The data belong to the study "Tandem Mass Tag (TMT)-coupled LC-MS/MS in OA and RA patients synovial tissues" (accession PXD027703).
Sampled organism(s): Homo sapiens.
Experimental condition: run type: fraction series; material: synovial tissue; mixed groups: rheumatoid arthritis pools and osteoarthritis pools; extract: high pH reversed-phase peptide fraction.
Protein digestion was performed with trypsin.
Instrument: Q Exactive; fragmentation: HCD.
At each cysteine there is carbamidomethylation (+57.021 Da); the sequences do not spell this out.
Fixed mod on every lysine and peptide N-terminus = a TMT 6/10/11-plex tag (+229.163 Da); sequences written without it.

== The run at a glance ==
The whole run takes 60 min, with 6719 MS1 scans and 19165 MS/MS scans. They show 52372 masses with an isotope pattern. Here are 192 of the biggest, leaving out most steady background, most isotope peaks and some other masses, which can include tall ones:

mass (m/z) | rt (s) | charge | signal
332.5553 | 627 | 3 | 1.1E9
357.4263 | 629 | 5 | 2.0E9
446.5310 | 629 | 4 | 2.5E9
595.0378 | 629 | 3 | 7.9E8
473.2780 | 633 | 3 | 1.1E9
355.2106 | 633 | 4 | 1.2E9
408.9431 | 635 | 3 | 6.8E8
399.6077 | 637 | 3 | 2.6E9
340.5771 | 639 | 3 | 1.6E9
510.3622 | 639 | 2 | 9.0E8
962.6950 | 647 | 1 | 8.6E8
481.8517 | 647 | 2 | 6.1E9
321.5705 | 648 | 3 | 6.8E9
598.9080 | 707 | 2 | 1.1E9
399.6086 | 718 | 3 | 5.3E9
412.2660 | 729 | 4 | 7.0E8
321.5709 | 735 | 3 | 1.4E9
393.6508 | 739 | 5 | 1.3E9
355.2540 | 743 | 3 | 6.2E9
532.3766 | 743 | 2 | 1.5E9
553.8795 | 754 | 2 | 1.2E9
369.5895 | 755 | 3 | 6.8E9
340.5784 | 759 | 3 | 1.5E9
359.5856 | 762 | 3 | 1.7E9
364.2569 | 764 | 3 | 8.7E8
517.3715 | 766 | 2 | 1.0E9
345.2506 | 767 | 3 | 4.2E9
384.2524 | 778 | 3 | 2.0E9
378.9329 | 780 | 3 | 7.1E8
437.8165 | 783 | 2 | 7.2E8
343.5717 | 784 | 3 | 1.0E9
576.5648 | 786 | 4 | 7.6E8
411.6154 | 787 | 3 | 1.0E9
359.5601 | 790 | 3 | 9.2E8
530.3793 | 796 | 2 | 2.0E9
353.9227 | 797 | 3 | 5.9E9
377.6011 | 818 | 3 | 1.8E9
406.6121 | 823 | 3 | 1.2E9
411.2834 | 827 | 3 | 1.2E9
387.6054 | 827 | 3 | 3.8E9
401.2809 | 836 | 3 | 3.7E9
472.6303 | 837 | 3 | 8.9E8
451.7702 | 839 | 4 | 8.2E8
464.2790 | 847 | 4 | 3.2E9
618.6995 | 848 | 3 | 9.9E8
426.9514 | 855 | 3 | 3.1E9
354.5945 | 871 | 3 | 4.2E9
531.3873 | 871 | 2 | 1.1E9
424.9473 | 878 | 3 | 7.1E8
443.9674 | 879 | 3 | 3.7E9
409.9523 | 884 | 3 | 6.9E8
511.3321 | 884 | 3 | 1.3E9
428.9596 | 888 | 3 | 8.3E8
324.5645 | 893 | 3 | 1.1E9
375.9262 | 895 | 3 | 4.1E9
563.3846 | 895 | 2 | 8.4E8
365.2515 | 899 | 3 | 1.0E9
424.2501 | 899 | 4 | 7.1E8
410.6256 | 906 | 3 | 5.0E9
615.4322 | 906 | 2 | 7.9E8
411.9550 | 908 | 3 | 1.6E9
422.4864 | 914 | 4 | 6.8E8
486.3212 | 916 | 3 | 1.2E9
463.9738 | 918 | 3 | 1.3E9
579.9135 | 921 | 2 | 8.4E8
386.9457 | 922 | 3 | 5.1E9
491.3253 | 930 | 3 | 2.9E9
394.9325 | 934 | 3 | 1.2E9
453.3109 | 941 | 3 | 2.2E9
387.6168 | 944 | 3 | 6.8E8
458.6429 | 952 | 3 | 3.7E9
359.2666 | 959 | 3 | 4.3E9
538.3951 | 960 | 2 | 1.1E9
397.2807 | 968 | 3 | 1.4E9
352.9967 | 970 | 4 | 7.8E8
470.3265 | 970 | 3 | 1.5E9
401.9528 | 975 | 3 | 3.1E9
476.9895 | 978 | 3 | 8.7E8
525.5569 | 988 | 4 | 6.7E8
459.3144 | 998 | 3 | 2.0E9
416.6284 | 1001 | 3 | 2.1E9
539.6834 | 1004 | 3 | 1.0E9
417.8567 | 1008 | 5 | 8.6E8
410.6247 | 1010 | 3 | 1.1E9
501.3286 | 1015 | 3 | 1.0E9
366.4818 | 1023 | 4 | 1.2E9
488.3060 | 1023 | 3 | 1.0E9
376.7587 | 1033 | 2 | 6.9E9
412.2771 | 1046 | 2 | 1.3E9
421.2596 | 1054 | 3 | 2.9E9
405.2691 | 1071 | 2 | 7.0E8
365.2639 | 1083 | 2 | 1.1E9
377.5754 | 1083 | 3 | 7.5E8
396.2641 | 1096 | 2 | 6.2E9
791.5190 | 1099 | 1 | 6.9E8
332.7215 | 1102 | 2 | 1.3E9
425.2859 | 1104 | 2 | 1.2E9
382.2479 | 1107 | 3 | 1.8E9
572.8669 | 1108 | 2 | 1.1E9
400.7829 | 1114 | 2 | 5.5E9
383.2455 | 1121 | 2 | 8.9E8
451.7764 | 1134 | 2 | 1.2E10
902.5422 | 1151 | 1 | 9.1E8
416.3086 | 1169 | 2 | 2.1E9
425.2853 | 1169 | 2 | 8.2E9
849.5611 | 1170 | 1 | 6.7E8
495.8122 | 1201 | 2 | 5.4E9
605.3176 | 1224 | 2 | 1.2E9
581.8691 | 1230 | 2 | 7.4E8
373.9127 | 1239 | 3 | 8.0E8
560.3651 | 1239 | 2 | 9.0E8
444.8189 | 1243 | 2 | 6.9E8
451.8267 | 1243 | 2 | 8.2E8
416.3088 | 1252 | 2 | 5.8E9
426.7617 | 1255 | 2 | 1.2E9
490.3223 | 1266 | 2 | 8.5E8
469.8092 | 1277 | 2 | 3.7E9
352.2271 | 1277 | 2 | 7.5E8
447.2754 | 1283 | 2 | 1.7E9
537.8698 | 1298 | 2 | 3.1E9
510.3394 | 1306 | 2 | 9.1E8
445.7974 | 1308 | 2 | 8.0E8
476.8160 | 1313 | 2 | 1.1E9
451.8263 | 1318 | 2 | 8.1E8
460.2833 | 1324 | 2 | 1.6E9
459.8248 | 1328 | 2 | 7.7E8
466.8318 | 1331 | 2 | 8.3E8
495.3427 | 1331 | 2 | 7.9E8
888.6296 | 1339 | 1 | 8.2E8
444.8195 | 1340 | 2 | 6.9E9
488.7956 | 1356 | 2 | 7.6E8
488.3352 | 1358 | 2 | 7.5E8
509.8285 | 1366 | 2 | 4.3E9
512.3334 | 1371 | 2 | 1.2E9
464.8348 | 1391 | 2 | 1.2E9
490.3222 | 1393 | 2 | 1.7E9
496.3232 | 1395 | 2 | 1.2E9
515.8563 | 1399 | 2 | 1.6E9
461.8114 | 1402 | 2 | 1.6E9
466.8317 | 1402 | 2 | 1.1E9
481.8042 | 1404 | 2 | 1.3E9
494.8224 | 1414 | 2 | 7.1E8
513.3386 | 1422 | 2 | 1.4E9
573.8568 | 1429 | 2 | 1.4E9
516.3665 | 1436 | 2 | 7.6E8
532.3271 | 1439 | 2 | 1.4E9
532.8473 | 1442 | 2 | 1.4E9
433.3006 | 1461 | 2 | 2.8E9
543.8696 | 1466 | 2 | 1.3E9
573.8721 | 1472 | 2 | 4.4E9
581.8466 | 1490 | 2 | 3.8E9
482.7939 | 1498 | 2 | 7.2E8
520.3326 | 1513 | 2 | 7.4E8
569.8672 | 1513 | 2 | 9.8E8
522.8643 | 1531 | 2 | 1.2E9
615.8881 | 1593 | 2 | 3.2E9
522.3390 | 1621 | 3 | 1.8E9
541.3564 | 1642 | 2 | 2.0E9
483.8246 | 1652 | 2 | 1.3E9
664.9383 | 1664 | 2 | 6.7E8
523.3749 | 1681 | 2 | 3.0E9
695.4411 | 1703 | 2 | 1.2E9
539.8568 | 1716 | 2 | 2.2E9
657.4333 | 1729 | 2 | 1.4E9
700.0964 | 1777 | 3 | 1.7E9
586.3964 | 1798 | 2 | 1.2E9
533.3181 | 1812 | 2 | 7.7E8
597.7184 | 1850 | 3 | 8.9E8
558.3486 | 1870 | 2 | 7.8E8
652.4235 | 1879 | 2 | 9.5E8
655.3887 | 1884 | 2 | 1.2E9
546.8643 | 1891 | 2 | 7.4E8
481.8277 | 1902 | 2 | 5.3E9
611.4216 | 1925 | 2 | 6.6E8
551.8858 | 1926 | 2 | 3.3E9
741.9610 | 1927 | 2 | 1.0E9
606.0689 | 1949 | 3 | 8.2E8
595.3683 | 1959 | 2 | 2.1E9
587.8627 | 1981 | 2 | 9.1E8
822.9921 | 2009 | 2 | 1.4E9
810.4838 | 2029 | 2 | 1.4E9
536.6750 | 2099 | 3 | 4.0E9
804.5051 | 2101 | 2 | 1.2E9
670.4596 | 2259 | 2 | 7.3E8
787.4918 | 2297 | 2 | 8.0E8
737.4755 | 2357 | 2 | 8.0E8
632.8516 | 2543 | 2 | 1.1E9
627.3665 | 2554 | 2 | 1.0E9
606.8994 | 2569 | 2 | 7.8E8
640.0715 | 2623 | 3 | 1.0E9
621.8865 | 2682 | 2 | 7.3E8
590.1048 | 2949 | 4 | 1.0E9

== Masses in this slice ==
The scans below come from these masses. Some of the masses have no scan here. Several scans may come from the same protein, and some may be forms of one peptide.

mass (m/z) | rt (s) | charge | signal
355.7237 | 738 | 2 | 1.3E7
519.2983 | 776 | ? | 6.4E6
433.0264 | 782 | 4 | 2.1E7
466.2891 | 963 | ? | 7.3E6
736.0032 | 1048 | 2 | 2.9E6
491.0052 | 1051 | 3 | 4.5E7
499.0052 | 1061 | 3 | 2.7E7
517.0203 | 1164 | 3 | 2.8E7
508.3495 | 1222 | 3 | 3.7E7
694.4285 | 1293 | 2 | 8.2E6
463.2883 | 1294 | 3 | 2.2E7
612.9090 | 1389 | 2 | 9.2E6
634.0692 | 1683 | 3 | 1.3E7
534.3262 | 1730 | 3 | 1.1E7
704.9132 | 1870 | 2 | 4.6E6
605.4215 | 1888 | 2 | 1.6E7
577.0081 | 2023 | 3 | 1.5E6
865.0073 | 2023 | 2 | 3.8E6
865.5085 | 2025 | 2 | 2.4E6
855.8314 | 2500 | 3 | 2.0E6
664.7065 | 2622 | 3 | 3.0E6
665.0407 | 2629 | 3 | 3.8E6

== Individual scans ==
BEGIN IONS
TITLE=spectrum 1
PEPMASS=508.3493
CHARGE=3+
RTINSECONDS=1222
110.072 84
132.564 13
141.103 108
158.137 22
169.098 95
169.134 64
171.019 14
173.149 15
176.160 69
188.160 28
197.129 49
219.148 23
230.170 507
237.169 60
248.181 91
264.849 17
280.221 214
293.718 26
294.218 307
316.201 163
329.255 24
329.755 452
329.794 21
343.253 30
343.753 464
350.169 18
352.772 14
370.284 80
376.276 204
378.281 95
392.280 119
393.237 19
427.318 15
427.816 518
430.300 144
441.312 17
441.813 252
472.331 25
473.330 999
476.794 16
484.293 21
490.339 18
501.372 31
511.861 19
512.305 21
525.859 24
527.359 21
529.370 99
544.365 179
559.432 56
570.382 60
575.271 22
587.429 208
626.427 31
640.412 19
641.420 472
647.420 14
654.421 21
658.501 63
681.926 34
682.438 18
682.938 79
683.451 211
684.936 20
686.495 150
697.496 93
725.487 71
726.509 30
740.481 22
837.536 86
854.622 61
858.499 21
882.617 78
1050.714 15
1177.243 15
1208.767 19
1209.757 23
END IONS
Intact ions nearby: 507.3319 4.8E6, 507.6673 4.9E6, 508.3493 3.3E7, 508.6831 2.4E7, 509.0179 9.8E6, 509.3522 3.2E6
Marked peaks: 376.276 y1 | 473.330 y2 | 237.169 y2++ | 544.365 y3 | 641.420 y4 | 740.481 y5 | 837.536 y6 | 587.429 b1 | 294.218 b1++ | 686.495 b2 | 343.753 b2++ | 392.280 b3++ | 882.617 b4 | 441.813 b4++ | 490.339 b5++ | 1050.714 b6 | 525.859 b6++ | 559.432 a1 | 658.501 a2 | 854.622 a4 | 141.103 internal PA-CO | 169.098 internal PA | 169.134 internal VP-CO | 197.129 internal VP | 230.170 cleaved tag
Candidate: KVPVPAPK
Confidence: 0.99
Not ruled out: none

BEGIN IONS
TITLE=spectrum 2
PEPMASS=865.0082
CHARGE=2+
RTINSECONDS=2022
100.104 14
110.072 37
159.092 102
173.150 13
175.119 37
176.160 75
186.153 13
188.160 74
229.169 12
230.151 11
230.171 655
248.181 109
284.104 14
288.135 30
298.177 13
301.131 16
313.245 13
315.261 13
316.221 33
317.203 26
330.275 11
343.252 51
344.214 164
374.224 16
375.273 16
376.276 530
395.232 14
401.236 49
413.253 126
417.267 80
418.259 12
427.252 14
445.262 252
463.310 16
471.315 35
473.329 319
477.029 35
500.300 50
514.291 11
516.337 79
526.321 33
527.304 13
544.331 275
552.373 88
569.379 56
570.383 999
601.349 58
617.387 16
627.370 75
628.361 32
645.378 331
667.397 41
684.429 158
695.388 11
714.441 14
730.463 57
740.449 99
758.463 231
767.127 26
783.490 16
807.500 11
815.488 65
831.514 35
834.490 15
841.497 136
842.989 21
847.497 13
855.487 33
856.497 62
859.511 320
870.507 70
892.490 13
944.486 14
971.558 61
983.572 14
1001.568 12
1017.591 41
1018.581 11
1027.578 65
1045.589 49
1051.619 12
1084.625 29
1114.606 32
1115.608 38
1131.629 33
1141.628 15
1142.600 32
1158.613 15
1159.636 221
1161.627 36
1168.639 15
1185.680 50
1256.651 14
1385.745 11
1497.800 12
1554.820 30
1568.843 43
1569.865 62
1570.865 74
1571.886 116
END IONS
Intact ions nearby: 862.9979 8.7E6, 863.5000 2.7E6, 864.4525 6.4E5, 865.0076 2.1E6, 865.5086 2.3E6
Marked peaks: 376.276 y1 | 473.329 y2 | 570.383 y3 | 684.429 y4 | 870.507 y5 | 971.558 y6 | 1185.680 y8 | 344.214 b1 | 445.262 b2 | 544.331 b3 | 645.378 b4 | 758.463 b5 | 859.511 b6 | 1045.589 b7 | 1159.636 b8 | 552.373 y3-H2O | 667.397 y4-NH3 | 427.252 b2-H2O | 526.321 b3-H2O | 527.304 b3-NH3 | 627.370 b4-H2O | 740.449 b5-H2O | 841.497 b6-H2O | 1027.578 b7-H2O | 1141.628 b8-H2O | 1142.600 b8-NH3 | 316.221 a1 | 417.267 a2 | 516.337 a3 | 617.387 a4 | 730.463 a5 | 831.514 a6 | 1017.591 a7 | 856.497 precursor-NH3++ | 288.135 internal TW | 301.131 internal WN | 159.092 Imm-W | 230.171 cleaved tag
Candidate: NTVTLTWNPPK
Confidence: 0.99
Not ruled out: none

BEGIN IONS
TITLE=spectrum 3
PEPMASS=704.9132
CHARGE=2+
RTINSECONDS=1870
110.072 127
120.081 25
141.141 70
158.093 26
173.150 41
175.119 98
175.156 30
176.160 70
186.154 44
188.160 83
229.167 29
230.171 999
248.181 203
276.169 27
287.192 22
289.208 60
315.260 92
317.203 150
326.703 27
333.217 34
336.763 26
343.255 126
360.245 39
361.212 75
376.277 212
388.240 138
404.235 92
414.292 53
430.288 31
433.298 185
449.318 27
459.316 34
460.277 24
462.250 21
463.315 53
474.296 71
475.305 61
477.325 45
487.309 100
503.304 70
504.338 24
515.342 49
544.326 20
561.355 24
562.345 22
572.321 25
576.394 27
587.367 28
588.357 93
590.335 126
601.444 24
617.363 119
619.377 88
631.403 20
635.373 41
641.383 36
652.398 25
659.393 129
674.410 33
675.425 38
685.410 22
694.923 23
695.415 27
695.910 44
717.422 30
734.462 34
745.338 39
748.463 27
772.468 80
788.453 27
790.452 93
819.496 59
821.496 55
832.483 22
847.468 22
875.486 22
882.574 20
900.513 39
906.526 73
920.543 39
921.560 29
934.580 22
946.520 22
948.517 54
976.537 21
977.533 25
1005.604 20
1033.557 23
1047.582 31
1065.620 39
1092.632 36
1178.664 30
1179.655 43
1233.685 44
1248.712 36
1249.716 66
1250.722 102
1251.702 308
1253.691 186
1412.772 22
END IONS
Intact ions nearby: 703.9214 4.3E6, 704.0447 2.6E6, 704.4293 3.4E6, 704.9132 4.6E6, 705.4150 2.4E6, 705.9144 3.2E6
Marked peaks: 376.277 y1 | 433.298 y2 | 619.377 y3 | 819.496 y5 | 906.526 y6 | 1005.604 y7 | 1092.632 y8 | 317.203 b1 | 404.235 b2 | 503.304 b3 | 590.335 b4 | 790.452 b6 | 976.537 b7 | 1033.557 b8 | 572.321 b4-H2O | 685.410 b5-H2O | 289.208 a1 | 475.305 a3 | 562.345 a4 | 695.910 precursor-H2O++ | 230.171 cleaved tag | 977.533 b7 M+1
Candidate: SSVSLSWGK
Confidence: 0.99
Not ruled out: none

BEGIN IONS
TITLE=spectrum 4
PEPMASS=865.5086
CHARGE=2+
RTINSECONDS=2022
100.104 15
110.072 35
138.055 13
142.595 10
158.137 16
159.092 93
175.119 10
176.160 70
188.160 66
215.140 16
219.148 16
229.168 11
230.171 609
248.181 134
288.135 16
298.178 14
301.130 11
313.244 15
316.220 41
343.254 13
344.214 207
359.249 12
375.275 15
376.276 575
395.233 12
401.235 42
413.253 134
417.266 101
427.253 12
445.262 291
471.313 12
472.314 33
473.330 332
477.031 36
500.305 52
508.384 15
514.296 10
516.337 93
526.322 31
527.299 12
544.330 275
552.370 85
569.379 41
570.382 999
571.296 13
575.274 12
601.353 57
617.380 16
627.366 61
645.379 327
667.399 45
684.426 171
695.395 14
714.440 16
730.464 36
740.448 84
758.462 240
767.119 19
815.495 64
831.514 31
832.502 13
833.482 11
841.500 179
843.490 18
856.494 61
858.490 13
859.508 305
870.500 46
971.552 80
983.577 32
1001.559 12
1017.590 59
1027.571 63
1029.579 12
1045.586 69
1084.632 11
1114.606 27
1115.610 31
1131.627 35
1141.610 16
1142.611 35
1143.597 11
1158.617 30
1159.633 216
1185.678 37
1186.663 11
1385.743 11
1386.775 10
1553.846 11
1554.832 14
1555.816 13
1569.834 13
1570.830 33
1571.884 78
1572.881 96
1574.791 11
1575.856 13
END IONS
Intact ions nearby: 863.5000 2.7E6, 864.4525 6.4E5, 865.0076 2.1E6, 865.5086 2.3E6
Marked peaks: 376.276 y1 | 473.330 y2 | 570.382 y3 | 684.426 y4 | 870.500 y5 | 971.552 y6 | 1084.632 y7 | 1185.678 y8 | 344.214 b1 | 445.262 b2 | 544.330 b3 | 645.379 b4 | 758.462 b5 | 859.508 b6 | 1045.586 b7 | 1159.633 b8 | 359.249 y1-NH3 | 552.370 y3-H2O | 667.399 y4-NH3 | 427.253 b2-H2O | 526.322 b3-H2O | 527.299 b3-NH3 | 627.366 b4-H2O | 740.448 b5-H2O | 841.500 b6-H2O | 1027.571 b7-H2O | 1142.611 b8-NH3 | 316.220 a1 | 417.266 a2 | 516.337 a3 | 617.380 a4 | 730.464 a5 | 831.514 a6 | 1017.590 a7 | 856.494 precursor-NH3++ | 215.140 internal TL | 288.135 internal TW | 301.130 internal WN | 159.092 Imm-W | 230.171 cleaved tag
Candidate: NTVTLTWNPPK isolated at M+1
Confidence: 0.99
Not ruled out: none

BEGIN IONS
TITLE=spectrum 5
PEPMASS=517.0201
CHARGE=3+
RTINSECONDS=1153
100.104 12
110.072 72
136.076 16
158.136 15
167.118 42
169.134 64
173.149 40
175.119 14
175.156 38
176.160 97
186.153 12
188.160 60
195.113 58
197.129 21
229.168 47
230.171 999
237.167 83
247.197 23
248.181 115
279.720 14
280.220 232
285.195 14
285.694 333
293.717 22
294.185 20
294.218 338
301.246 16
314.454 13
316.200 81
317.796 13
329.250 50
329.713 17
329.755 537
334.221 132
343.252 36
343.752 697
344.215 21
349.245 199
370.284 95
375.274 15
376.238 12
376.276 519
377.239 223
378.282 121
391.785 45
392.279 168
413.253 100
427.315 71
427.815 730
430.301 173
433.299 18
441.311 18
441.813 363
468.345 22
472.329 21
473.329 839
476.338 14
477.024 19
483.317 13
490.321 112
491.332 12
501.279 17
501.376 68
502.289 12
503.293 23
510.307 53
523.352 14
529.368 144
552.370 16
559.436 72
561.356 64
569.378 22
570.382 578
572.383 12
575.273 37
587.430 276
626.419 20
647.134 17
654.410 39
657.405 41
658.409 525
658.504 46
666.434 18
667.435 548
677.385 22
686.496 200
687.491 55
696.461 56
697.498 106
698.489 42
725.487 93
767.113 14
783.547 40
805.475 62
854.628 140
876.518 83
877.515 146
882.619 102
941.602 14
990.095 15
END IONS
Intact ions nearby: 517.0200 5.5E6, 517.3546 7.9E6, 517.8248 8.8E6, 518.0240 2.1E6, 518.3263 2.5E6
Marked peaks: 376.276 y1 | 473.329 y2 | 237.167 y2++ | 570.382 y3 | 285.694 y3++ | 667.435 y4 | 334.221 y4++ | 587.430 b1 | 294.218 b1++ | 686.496 b2 | 343.752 b2++ | 783.547 b3 | 392.279 b3++ | 882.619 b4 | 441.813 b4++ | 552.370 y3-H2O | 433.299 b4-NH3++ | 559.436 a1 | 658.504 a2 | 854.628 a4 | 167.118 internal PP-CO | 169.134 internal VP-CO | 195.113 internal PP | 197.129 internal VP | 230.171 cleaved tag
Candidate: KVPVPPPK
Confidence: 0.99
Not ruled out: none

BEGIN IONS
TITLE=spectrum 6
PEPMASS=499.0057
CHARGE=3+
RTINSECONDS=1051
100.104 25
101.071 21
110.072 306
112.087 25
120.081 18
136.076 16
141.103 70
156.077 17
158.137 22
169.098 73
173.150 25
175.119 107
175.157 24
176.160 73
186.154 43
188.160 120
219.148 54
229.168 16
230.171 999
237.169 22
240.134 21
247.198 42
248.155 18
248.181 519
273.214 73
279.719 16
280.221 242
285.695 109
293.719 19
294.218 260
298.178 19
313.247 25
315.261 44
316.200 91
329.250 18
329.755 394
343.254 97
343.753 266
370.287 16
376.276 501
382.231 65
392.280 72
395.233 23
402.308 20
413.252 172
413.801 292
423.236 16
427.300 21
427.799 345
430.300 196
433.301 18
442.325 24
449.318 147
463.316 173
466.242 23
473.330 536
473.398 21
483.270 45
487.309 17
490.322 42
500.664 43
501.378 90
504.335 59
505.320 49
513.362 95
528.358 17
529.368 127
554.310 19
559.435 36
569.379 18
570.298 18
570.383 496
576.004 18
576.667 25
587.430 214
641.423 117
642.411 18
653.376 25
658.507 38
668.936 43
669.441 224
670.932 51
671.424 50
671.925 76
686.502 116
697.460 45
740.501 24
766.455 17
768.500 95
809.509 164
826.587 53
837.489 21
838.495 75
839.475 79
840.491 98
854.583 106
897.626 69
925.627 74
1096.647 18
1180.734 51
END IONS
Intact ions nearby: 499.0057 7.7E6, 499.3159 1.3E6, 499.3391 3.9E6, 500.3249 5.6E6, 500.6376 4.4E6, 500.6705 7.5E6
Marked peaks: 376.276 y1 | 473.330 y2 | 237.169 y2++ | 570.383 y3 | 285.695 y3++ | 641.423 y4 | 809.509 y6 | 587.430 b1 | 294.218 b1++ | 686.502 b2 | 343.753 b2++ | 392.280 b3++ | 854.583 b4 | 427.799 b4++ | 925.627 b5 | 463.316 b5++ | 559.435 a1 | 658.507 a2 | 897.626 a5 | 240.134 internal PAA | 230.171 cleaved tag
Candidate: KVPAAPPK
Confidence: 0.99
Not ruled out: none

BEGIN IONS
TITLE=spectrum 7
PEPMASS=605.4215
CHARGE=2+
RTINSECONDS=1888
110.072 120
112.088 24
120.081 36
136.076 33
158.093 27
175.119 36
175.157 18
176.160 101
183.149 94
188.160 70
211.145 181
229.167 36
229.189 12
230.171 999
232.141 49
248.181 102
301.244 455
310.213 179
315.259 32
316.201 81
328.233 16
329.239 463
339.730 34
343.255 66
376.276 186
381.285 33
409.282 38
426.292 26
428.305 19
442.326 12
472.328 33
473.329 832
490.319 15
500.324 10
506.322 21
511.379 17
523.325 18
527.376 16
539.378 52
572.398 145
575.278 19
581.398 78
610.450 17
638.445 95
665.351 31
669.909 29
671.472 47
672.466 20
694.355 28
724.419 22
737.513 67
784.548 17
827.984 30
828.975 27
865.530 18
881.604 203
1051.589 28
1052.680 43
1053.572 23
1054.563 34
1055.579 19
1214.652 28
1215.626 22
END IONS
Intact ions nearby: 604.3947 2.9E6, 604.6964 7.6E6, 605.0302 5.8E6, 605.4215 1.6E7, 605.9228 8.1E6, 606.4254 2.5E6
Marked peaks: 376.276 y1 | 473.329 y2 | 572.398 y3 | 671.472 y4 | 784.548 y5 | 881.604 y6 | 329.239 b1 | 426.292 b2 | 539.378 b3 | 638.445 b4 | 737.513 b5 | 301.244 a1 | 511.379 a3 | 610.450 a4 | 183.149 internal PL-CO | 211.145 internal PL | 310.213 internal PLV | 409.282 internal PLVV | 230.171 cleaved tag
Candidate: VPLVVPK
Confidence: 0.99
Not ruled out: none

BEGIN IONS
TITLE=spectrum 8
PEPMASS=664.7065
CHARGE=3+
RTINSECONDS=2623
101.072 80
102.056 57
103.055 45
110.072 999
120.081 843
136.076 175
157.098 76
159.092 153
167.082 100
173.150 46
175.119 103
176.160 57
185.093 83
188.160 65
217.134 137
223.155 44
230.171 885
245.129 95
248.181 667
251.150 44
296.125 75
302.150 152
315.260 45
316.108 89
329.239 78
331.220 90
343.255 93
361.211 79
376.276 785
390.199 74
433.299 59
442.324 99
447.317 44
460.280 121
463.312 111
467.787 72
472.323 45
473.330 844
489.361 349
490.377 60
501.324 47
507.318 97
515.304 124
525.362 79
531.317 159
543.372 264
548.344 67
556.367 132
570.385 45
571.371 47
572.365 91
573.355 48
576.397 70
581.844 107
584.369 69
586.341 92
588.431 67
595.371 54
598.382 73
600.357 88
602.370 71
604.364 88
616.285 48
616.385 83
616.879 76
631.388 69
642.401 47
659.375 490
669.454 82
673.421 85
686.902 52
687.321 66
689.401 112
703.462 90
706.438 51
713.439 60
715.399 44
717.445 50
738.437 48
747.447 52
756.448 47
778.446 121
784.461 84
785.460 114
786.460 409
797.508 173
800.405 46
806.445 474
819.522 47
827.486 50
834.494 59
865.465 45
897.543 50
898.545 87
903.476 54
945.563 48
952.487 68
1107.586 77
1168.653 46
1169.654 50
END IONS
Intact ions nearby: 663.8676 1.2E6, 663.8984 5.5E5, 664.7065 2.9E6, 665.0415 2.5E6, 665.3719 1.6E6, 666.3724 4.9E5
Marked peaks: 376.276 y1 | 473.330 y2 | 602.370 y3 | 689.401 y4 | 786.460 y5 | 361.211 b1 | 460.280 b2 | 531.317 b3 | 659.375 b4 | 806.445 b5 | 1107.586 b8 | 1168.653 y9-H2O | 778.446 a5 | 302.150 internal PFG | 101.072 Imm-Q | 102.056 Imm-E | 120.081 Imm-F | 230.171 cleaved tag | 1169.654 y9-H2O M+1
Candidate: MVAQFPFGVPSEPK
Confidence: 0.99
Not ruled out: none
Further peaks fit a co-eluting peptide: LVNLQHLDLLNNK, charge 3, m/z 664.74; its peaks: 442.324 b2 | 556.367 b3 | 604.364 y3 | 669.454 b4 | 717.445 y4 | 797.508 b5 | 945.563 y6

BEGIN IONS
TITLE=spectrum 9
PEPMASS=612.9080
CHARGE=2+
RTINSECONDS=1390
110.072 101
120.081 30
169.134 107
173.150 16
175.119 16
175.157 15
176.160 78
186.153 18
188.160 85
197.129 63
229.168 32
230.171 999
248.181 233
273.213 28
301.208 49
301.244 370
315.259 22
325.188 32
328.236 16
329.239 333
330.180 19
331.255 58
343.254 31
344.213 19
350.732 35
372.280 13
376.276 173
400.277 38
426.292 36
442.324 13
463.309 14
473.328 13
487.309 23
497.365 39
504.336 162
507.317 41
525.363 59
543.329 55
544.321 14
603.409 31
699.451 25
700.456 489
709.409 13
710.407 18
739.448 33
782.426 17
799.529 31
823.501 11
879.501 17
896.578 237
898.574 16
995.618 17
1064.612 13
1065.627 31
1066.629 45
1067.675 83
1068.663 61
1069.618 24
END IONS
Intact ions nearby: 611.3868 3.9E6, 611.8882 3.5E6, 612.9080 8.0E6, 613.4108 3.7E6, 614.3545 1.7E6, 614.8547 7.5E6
Marked peaks: 376.276 y1 | 504.336 y2 | 603.409 y3 | 700.456 y4 | 350.732 y4++ | 799.529 y5 | 896.578 y6 | 329.239 b1 | 426.292 b2 | 525.363 b3 | 487.309 y2-NH3 | 301.244 a1 | 497.365 a3 | 169.134 internal PV-CO | 197.129 internal PV | 325.188 internal PVQ | 230.171 cleaved tag
Candidate: VPVPVQK
Confidence: 0.99
Not ruled out: none

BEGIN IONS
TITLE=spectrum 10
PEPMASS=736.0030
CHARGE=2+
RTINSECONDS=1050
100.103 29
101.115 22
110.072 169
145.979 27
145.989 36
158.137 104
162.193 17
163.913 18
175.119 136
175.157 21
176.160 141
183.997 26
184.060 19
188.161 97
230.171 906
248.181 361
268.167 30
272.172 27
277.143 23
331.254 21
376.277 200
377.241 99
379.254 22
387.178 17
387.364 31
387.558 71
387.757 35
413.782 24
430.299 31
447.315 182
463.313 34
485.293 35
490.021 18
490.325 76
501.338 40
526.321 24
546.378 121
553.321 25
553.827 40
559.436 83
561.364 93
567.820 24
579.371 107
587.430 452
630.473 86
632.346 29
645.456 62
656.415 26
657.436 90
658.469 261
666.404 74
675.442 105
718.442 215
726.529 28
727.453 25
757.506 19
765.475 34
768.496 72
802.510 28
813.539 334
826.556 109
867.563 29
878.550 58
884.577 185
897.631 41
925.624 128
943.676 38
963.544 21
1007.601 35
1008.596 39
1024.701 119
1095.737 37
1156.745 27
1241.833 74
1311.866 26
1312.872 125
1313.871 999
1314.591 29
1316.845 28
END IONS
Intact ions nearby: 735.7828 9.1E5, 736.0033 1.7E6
Marked peaks: 376.277 y1 | 447.315 y2 | 546.378 y3 | 645.456 y4 | 813.539 y6 | 884.577 y7 | 587.430 b1 | 658.469 b2 | 826.556 b4 | 413.782 b4++ | 925.624 b5 | 463.313 b5++ | 1024.701 b6 | 1095.737 b7 | 867.563 y7-NH3 | 559.436 a1 | 630.473 a2 | 897.631 a5 | 268.167 internal PAV | 230.171 cleaved tag
Candidate: KAPAVVAK
Confidence: 0.99
Not ruled out: none

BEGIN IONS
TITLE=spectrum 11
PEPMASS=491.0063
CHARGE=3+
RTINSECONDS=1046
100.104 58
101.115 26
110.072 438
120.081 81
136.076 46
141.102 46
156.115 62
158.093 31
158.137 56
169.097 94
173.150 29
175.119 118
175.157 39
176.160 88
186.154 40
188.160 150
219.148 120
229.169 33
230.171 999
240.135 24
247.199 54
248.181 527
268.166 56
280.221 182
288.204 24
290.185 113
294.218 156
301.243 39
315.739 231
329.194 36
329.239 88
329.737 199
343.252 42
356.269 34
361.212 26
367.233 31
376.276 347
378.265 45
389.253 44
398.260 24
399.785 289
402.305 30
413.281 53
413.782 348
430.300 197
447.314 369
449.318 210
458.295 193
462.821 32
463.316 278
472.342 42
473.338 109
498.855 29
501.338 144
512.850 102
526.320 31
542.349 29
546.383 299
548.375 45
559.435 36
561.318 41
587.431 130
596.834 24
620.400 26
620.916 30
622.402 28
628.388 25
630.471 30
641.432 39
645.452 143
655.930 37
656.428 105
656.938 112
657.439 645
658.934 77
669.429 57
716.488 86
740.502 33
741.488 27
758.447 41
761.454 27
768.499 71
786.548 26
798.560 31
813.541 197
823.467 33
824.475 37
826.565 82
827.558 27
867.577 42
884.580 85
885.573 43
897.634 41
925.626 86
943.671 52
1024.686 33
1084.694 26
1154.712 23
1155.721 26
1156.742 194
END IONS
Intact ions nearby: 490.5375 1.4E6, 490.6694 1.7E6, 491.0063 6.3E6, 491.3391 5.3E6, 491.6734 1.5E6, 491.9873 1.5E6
The same neutral mass as scan 10, at another charge and at about the same time. The peaks in common include scan 10's b5++, b6, y1, y2, y3, y4, y6 and y7.
Marked peaks: 376.276 y1 | 447.314 y2 | 546.383 y3 | 645.452 y4 | 716.488 y5 | 813.541 y6 | 884.580 y7 | 587.431 b1 | 294.218 b1++ | 329.737 b2++ | 378.265 b3++ | 826.565 b4 | 413.782 b4++ | 925.626 b5 | 463.316 b5++ | 1024.686 b6 | 512.850 b6++ | 548.375 b7++ | 559.435 a1 | 630.471 a2 | 798.560 a4 | 897.634 a5 | 240.135 internal APA | 268.166 internal PAV | 367.233 internal PAVV | 230.171 cleaved tag
Candidate: KAPAVVAK
Confidence: 0.99
Not ruled out: none

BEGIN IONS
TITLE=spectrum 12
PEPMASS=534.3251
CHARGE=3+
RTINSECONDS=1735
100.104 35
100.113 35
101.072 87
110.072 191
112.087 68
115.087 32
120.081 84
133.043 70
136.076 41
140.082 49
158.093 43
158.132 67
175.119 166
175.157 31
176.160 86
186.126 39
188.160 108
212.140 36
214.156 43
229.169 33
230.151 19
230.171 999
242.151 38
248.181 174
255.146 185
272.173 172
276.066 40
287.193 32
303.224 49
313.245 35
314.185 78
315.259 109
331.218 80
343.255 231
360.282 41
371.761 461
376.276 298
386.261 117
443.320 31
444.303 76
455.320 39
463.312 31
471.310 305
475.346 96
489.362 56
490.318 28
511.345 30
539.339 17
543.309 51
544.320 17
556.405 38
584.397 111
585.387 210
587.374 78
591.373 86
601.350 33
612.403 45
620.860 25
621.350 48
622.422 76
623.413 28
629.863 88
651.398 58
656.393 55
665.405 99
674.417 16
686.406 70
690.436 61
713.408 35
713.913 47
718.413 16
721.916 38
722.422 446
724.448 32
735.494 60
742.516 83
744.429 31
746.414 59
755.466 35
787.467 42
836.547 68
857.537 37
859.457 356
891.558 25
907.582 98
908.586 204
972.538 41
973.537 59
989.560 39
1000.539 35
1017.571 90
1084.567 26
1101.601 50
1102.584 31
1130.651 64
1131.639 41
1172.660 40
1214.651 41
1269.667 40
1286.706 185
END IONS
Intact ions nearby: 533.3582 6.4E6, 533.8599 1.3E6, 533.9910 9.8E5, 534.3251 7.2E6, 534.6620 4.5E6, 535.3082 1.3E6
Marked peaks: 175.119 y1 | 272.173 y2 | 742.516 y4 | 371.761 y4++ | 857.537 y5 | 1017.571 y6 | 1130.651 y7 | 629.863 y8++ | 343.255 b1 | 471.310 b2 | 584.397 b3 | 744.429 b4 | 859.457 b5 | 972.538 b6 | 665.405 b7++ | 158.093 y1-NH3 | 255.146 y2-NH3 | 612.403 y3-NH3 | 1000.539 y6-NH3 | 620.860 y8-H2O++ | 621.350 y8-NH3++ | 656.393 b7-H2O++ | 315.259 a1 | 443.320 a2 | 556.405 a3 | 101.072 Imm-Q | 112.087 Imm-R-NH3 | 133.043 Imm-C(cam) | 230.171 cleaved tag
Candidate: LQICDIKPR
Confidence: 0.99
Not ruled out: none

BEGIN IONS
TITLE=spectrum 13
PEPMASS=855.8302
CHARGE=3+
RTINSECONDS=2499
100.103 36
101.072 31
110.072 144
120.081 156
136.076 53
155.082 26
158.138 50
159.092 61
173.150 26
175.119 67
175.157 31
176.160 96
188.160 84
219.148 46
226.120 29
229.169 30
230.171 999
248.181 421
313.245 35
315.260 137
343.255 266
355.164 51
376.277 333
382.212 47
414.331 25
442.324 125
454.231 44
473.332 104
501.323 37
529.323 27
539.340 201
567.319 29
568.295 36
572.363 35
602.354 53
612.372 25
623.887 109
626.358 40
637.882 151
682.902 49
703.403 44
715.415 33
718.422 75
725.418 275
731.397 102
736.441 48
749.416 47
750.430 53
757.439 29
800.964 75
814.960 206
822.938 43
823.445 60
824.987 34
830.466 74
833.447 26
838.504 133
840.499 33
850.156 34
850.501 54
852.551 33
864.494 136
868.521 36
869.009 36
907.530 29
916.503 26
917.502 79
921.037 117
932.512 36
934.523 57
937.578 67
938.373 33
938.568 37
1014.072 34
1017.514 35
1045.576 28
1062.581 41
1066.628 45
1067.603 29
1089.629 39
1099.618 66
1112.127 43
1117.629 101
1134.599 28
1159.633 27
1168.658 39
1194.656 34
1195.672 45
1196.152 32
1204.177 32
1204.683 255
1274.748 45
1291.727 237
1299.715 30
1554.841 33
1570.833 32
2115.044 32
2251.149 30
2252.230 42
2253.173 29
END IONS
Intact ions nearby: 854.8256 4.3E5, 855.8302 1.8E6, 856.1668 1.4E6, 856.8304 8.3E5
Marked peaks: 376.277 y1 | 539.340 y2 | 725.418 y3 | 838.504 y4 | 937.578 y5 | 1291.727 y9 | 868.521 y11++ | 1062.581 y14++ | 1112.127 y15++ | 343.255 b1 | 442.324 b2 | 602.354 b3 | 731.397 b4 | 830.466 b5 | 917.502 b6 | 1274.748 b7 | 637.882 b7++ | 814.960 b11++ | 864.494 b12++ | 921.037 b13++ | 1014.072 b14++ | 315.260 a1 | 414.331 a2 | 703.403 a4 | 850.156 precursor-NH3+++ | 155.082 internal PG | 226.120 internal PGA | 355.164 internal PGAE | 454.231 internal PGAEV | 567.319 internal PGAEVI | 136.076 Imm-Y | 159.092 Imm-W | 230.171 cleaved tag
Candidate: LVCEVSKPGAEVIWYK
Confidence: 0.99
Not ruled out: none

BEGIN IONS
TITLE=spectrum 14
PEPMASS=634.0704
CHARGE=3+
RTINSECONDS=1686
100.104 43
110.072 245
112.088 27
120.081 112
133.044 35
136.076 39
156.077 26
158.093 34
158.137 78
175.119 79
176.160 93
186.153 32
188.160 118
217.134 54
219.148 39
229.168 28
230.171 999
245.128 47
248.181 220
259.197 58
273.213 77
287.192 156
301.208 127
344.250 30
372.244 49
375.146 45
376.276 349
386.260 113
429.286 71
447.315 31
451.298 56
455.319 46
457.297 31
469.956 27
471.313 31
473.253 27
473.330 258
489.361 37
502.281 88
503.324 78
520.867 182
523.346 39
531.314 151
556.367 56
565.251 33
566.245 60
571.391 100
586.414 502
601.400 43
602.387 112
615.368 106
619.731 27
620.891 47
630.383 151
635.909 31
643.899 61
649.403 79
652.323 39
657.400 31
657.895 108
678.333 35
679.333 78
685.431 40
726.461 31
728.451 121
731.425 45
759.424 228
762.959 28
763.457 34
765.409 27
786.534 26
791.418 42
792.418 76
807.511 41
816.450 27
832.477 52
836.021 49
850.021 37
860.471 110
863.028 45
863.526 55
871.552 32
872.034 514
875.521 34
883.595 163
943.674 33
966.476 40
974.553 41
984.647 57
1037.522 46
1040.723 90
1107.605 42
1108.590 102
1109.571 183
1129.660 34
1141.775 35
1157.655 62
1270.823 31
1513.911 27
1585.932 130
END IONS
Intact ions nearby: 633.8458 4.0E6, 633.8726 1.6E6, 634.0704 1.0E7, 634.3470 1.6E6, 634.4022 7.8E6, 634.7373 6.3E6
Marked peaks: 376.276 y1 | 489.361 y2 | 586.414 y3 | 943.674 y4 | 1040.723 y5 | 520.867 y5++ | 1141.775 y6 | 571.391 y6++ | 1270.823 y7 | 635.909 y7++ | 457.297 y8+++ | 807.511 y10++ | 287.192 b1 | 531.314 b3 | 630.383 b4 | 759.424 b5 | 860.471 b6 | 657.895 b8++ | 762.959 b10++ | 259.197 a1 | 503.324 a3 | 602.387 a4 | 832.477 a6 | 556.367 internal TPK | 120.081 Imm-F | 230.171 cleaved tag | 763.457 b10++ M+1
Candidate: GPFVETPKPIK
Confidence: 0.99
Not ruled out: none

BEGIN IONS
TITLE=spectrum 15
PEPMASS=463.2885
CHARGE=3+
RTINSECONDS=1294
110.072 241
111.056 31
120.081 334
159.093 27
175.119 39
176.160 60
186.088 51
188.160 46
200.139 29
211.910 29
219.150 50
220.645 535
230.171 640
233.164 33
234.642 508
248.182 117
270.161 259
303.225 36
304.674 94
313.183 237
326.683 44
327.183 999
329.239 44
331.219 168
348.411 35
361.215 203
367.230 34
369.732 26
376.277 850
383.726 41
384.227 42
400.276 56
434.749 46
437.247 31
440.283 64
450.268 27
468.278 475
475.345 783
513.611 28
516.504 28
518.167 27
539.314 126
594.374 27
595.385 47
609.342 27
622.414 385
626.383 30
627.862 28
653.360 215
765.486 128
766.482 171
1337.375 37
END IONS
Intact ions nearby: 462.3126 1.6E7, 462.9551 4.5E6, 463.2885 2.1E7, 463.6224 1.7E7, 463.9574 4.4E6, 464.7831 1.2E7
Marked peaks: 376.277 y1 | 475.345 y2 | 622.414 y3 | 331.219 b1 | 468.278 b2 | 234.642 b2++ | 539.314 b3 | 270.161 b3++ | 653.360 b4 | 327.183 b4++ | 383.726 b5++ | 450.268 b2-H2O | 303.225 a1 | 440.283 a2 | 186.088 internal AN | 110.072 Imm-H | 120.081 Imm-F | 230.171 cleaved tag
Candidate: THANLFVK
Confidence: 0.99
Not ruled out: none

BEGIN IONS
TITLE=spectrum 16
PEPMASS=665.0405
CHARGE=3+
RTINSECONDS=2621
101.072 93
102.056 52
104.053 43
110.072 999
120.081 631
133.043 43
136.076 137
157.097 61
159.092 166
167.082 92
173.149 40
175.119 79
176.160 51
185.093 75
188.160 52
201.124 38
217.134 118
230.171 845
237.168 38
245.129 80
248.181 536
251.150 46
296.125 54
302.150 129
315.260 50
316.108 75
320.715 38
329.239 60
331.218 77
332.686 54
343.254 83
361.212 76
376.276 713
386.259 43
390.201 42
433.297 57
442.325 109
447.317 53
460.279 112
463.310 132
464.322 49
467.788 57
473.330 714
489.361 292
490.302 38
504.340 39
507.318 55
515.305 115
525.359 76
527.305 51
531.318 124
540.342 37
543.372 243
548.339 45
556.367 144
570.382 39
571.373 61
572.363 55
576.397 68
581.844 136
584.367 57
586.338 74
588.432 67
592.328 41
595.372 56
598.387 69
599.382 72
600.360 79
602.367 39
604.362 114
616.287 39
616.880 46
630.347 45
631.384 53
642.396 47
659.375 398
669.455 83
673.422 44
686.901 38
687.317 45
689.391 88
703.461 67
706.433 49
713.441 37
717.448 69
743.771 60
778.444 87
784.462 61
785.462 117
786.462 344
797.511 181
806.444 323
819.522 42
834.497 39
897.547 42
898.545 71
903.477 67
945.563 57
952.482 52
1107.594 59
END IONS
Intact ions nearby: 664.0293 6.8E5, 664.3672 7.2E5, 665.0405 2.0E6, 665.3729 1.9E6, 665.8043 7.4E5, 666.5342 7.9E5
Marked peaks: 376.276 y1 | 473.330 y2 | 237.168 y2++ | 602.367 y3 | 786.462 y5 | 361.212 b1 | 460.279 b2 | 531.318 b3 | 659.375 b4 | 806.444 b5 | 1107.594 b8 | 584.367 y3-H2O | 631.384 a4 | 778.444 a5 | 302.150 internal PFG | 101.072 Imm-Q | 102.056 Imm-E | 104.053 Imm-M | 120.081 Imm-F | 230.171 cleaved tag
Candidate: MVAQFPFGVPSEPK isolated at M+1
Confidence: 0.99
Not ruled out: none

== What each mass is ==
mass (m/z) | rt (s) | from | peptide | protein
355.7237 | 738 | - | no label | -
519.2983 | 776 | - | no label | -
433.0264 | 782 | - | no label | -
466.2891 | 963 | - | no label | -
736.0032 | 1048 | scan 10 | KAPAVVAK | TTN
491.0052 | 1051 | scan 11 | KAPAVVAK | TTN
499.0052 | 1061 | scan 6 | KVPAAPPK | TTN
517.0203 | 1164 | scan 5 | KVPVPPPK | TTN
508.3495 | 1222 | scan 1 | KVPVPAPK | TTN
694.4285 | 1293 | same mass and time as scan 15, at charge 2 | THANLFVK | TTN
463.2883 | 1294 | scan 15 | THANLFVK | TTN
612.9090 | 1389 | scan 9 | VPVPVQK | TTN
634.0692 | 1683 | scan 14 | GPFVETPKPIK | TTN
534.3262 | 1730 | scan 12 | LQICDIKPR | TTN
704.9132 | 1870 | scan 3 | SSVSLSWGK | TTN
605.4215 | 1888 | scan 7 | VPLVVPK | TTN
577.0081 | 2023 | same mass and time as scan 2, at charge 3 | NTVTLTWNPPK | TTN
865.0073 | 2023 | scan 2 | NTVTLTWNPPK | TTN
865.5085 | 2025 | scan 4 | NTVTLTWNPPK isolated at M+1 | TTN
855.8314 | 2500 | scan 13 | LVCEVSKPGAEVIWYK | TTN
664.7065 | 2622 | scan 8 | MVAQFPFGVPSEPK | TTN
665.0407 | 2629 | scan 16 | MVAQFPFGVPSEPK isolated at M+1 | TTN

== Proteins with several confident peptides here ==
- Scans 1, 2, 3, 4, 5, 6, 7, 8, 9, 10, 11, 12, 13, 14, 15 and 16: 13 peptides of Titin (TTN, Q8WZ42). These scans cover residues 10971-10978, 11231-11237, 11464-11471, 11520-11527, 11632-11639, 11661-11667, 13201-13208, 13409-13424, 13895-13903, 17658-17668, 18319-18329, 20010-20023 and 20530-20538 of its 34350 residues.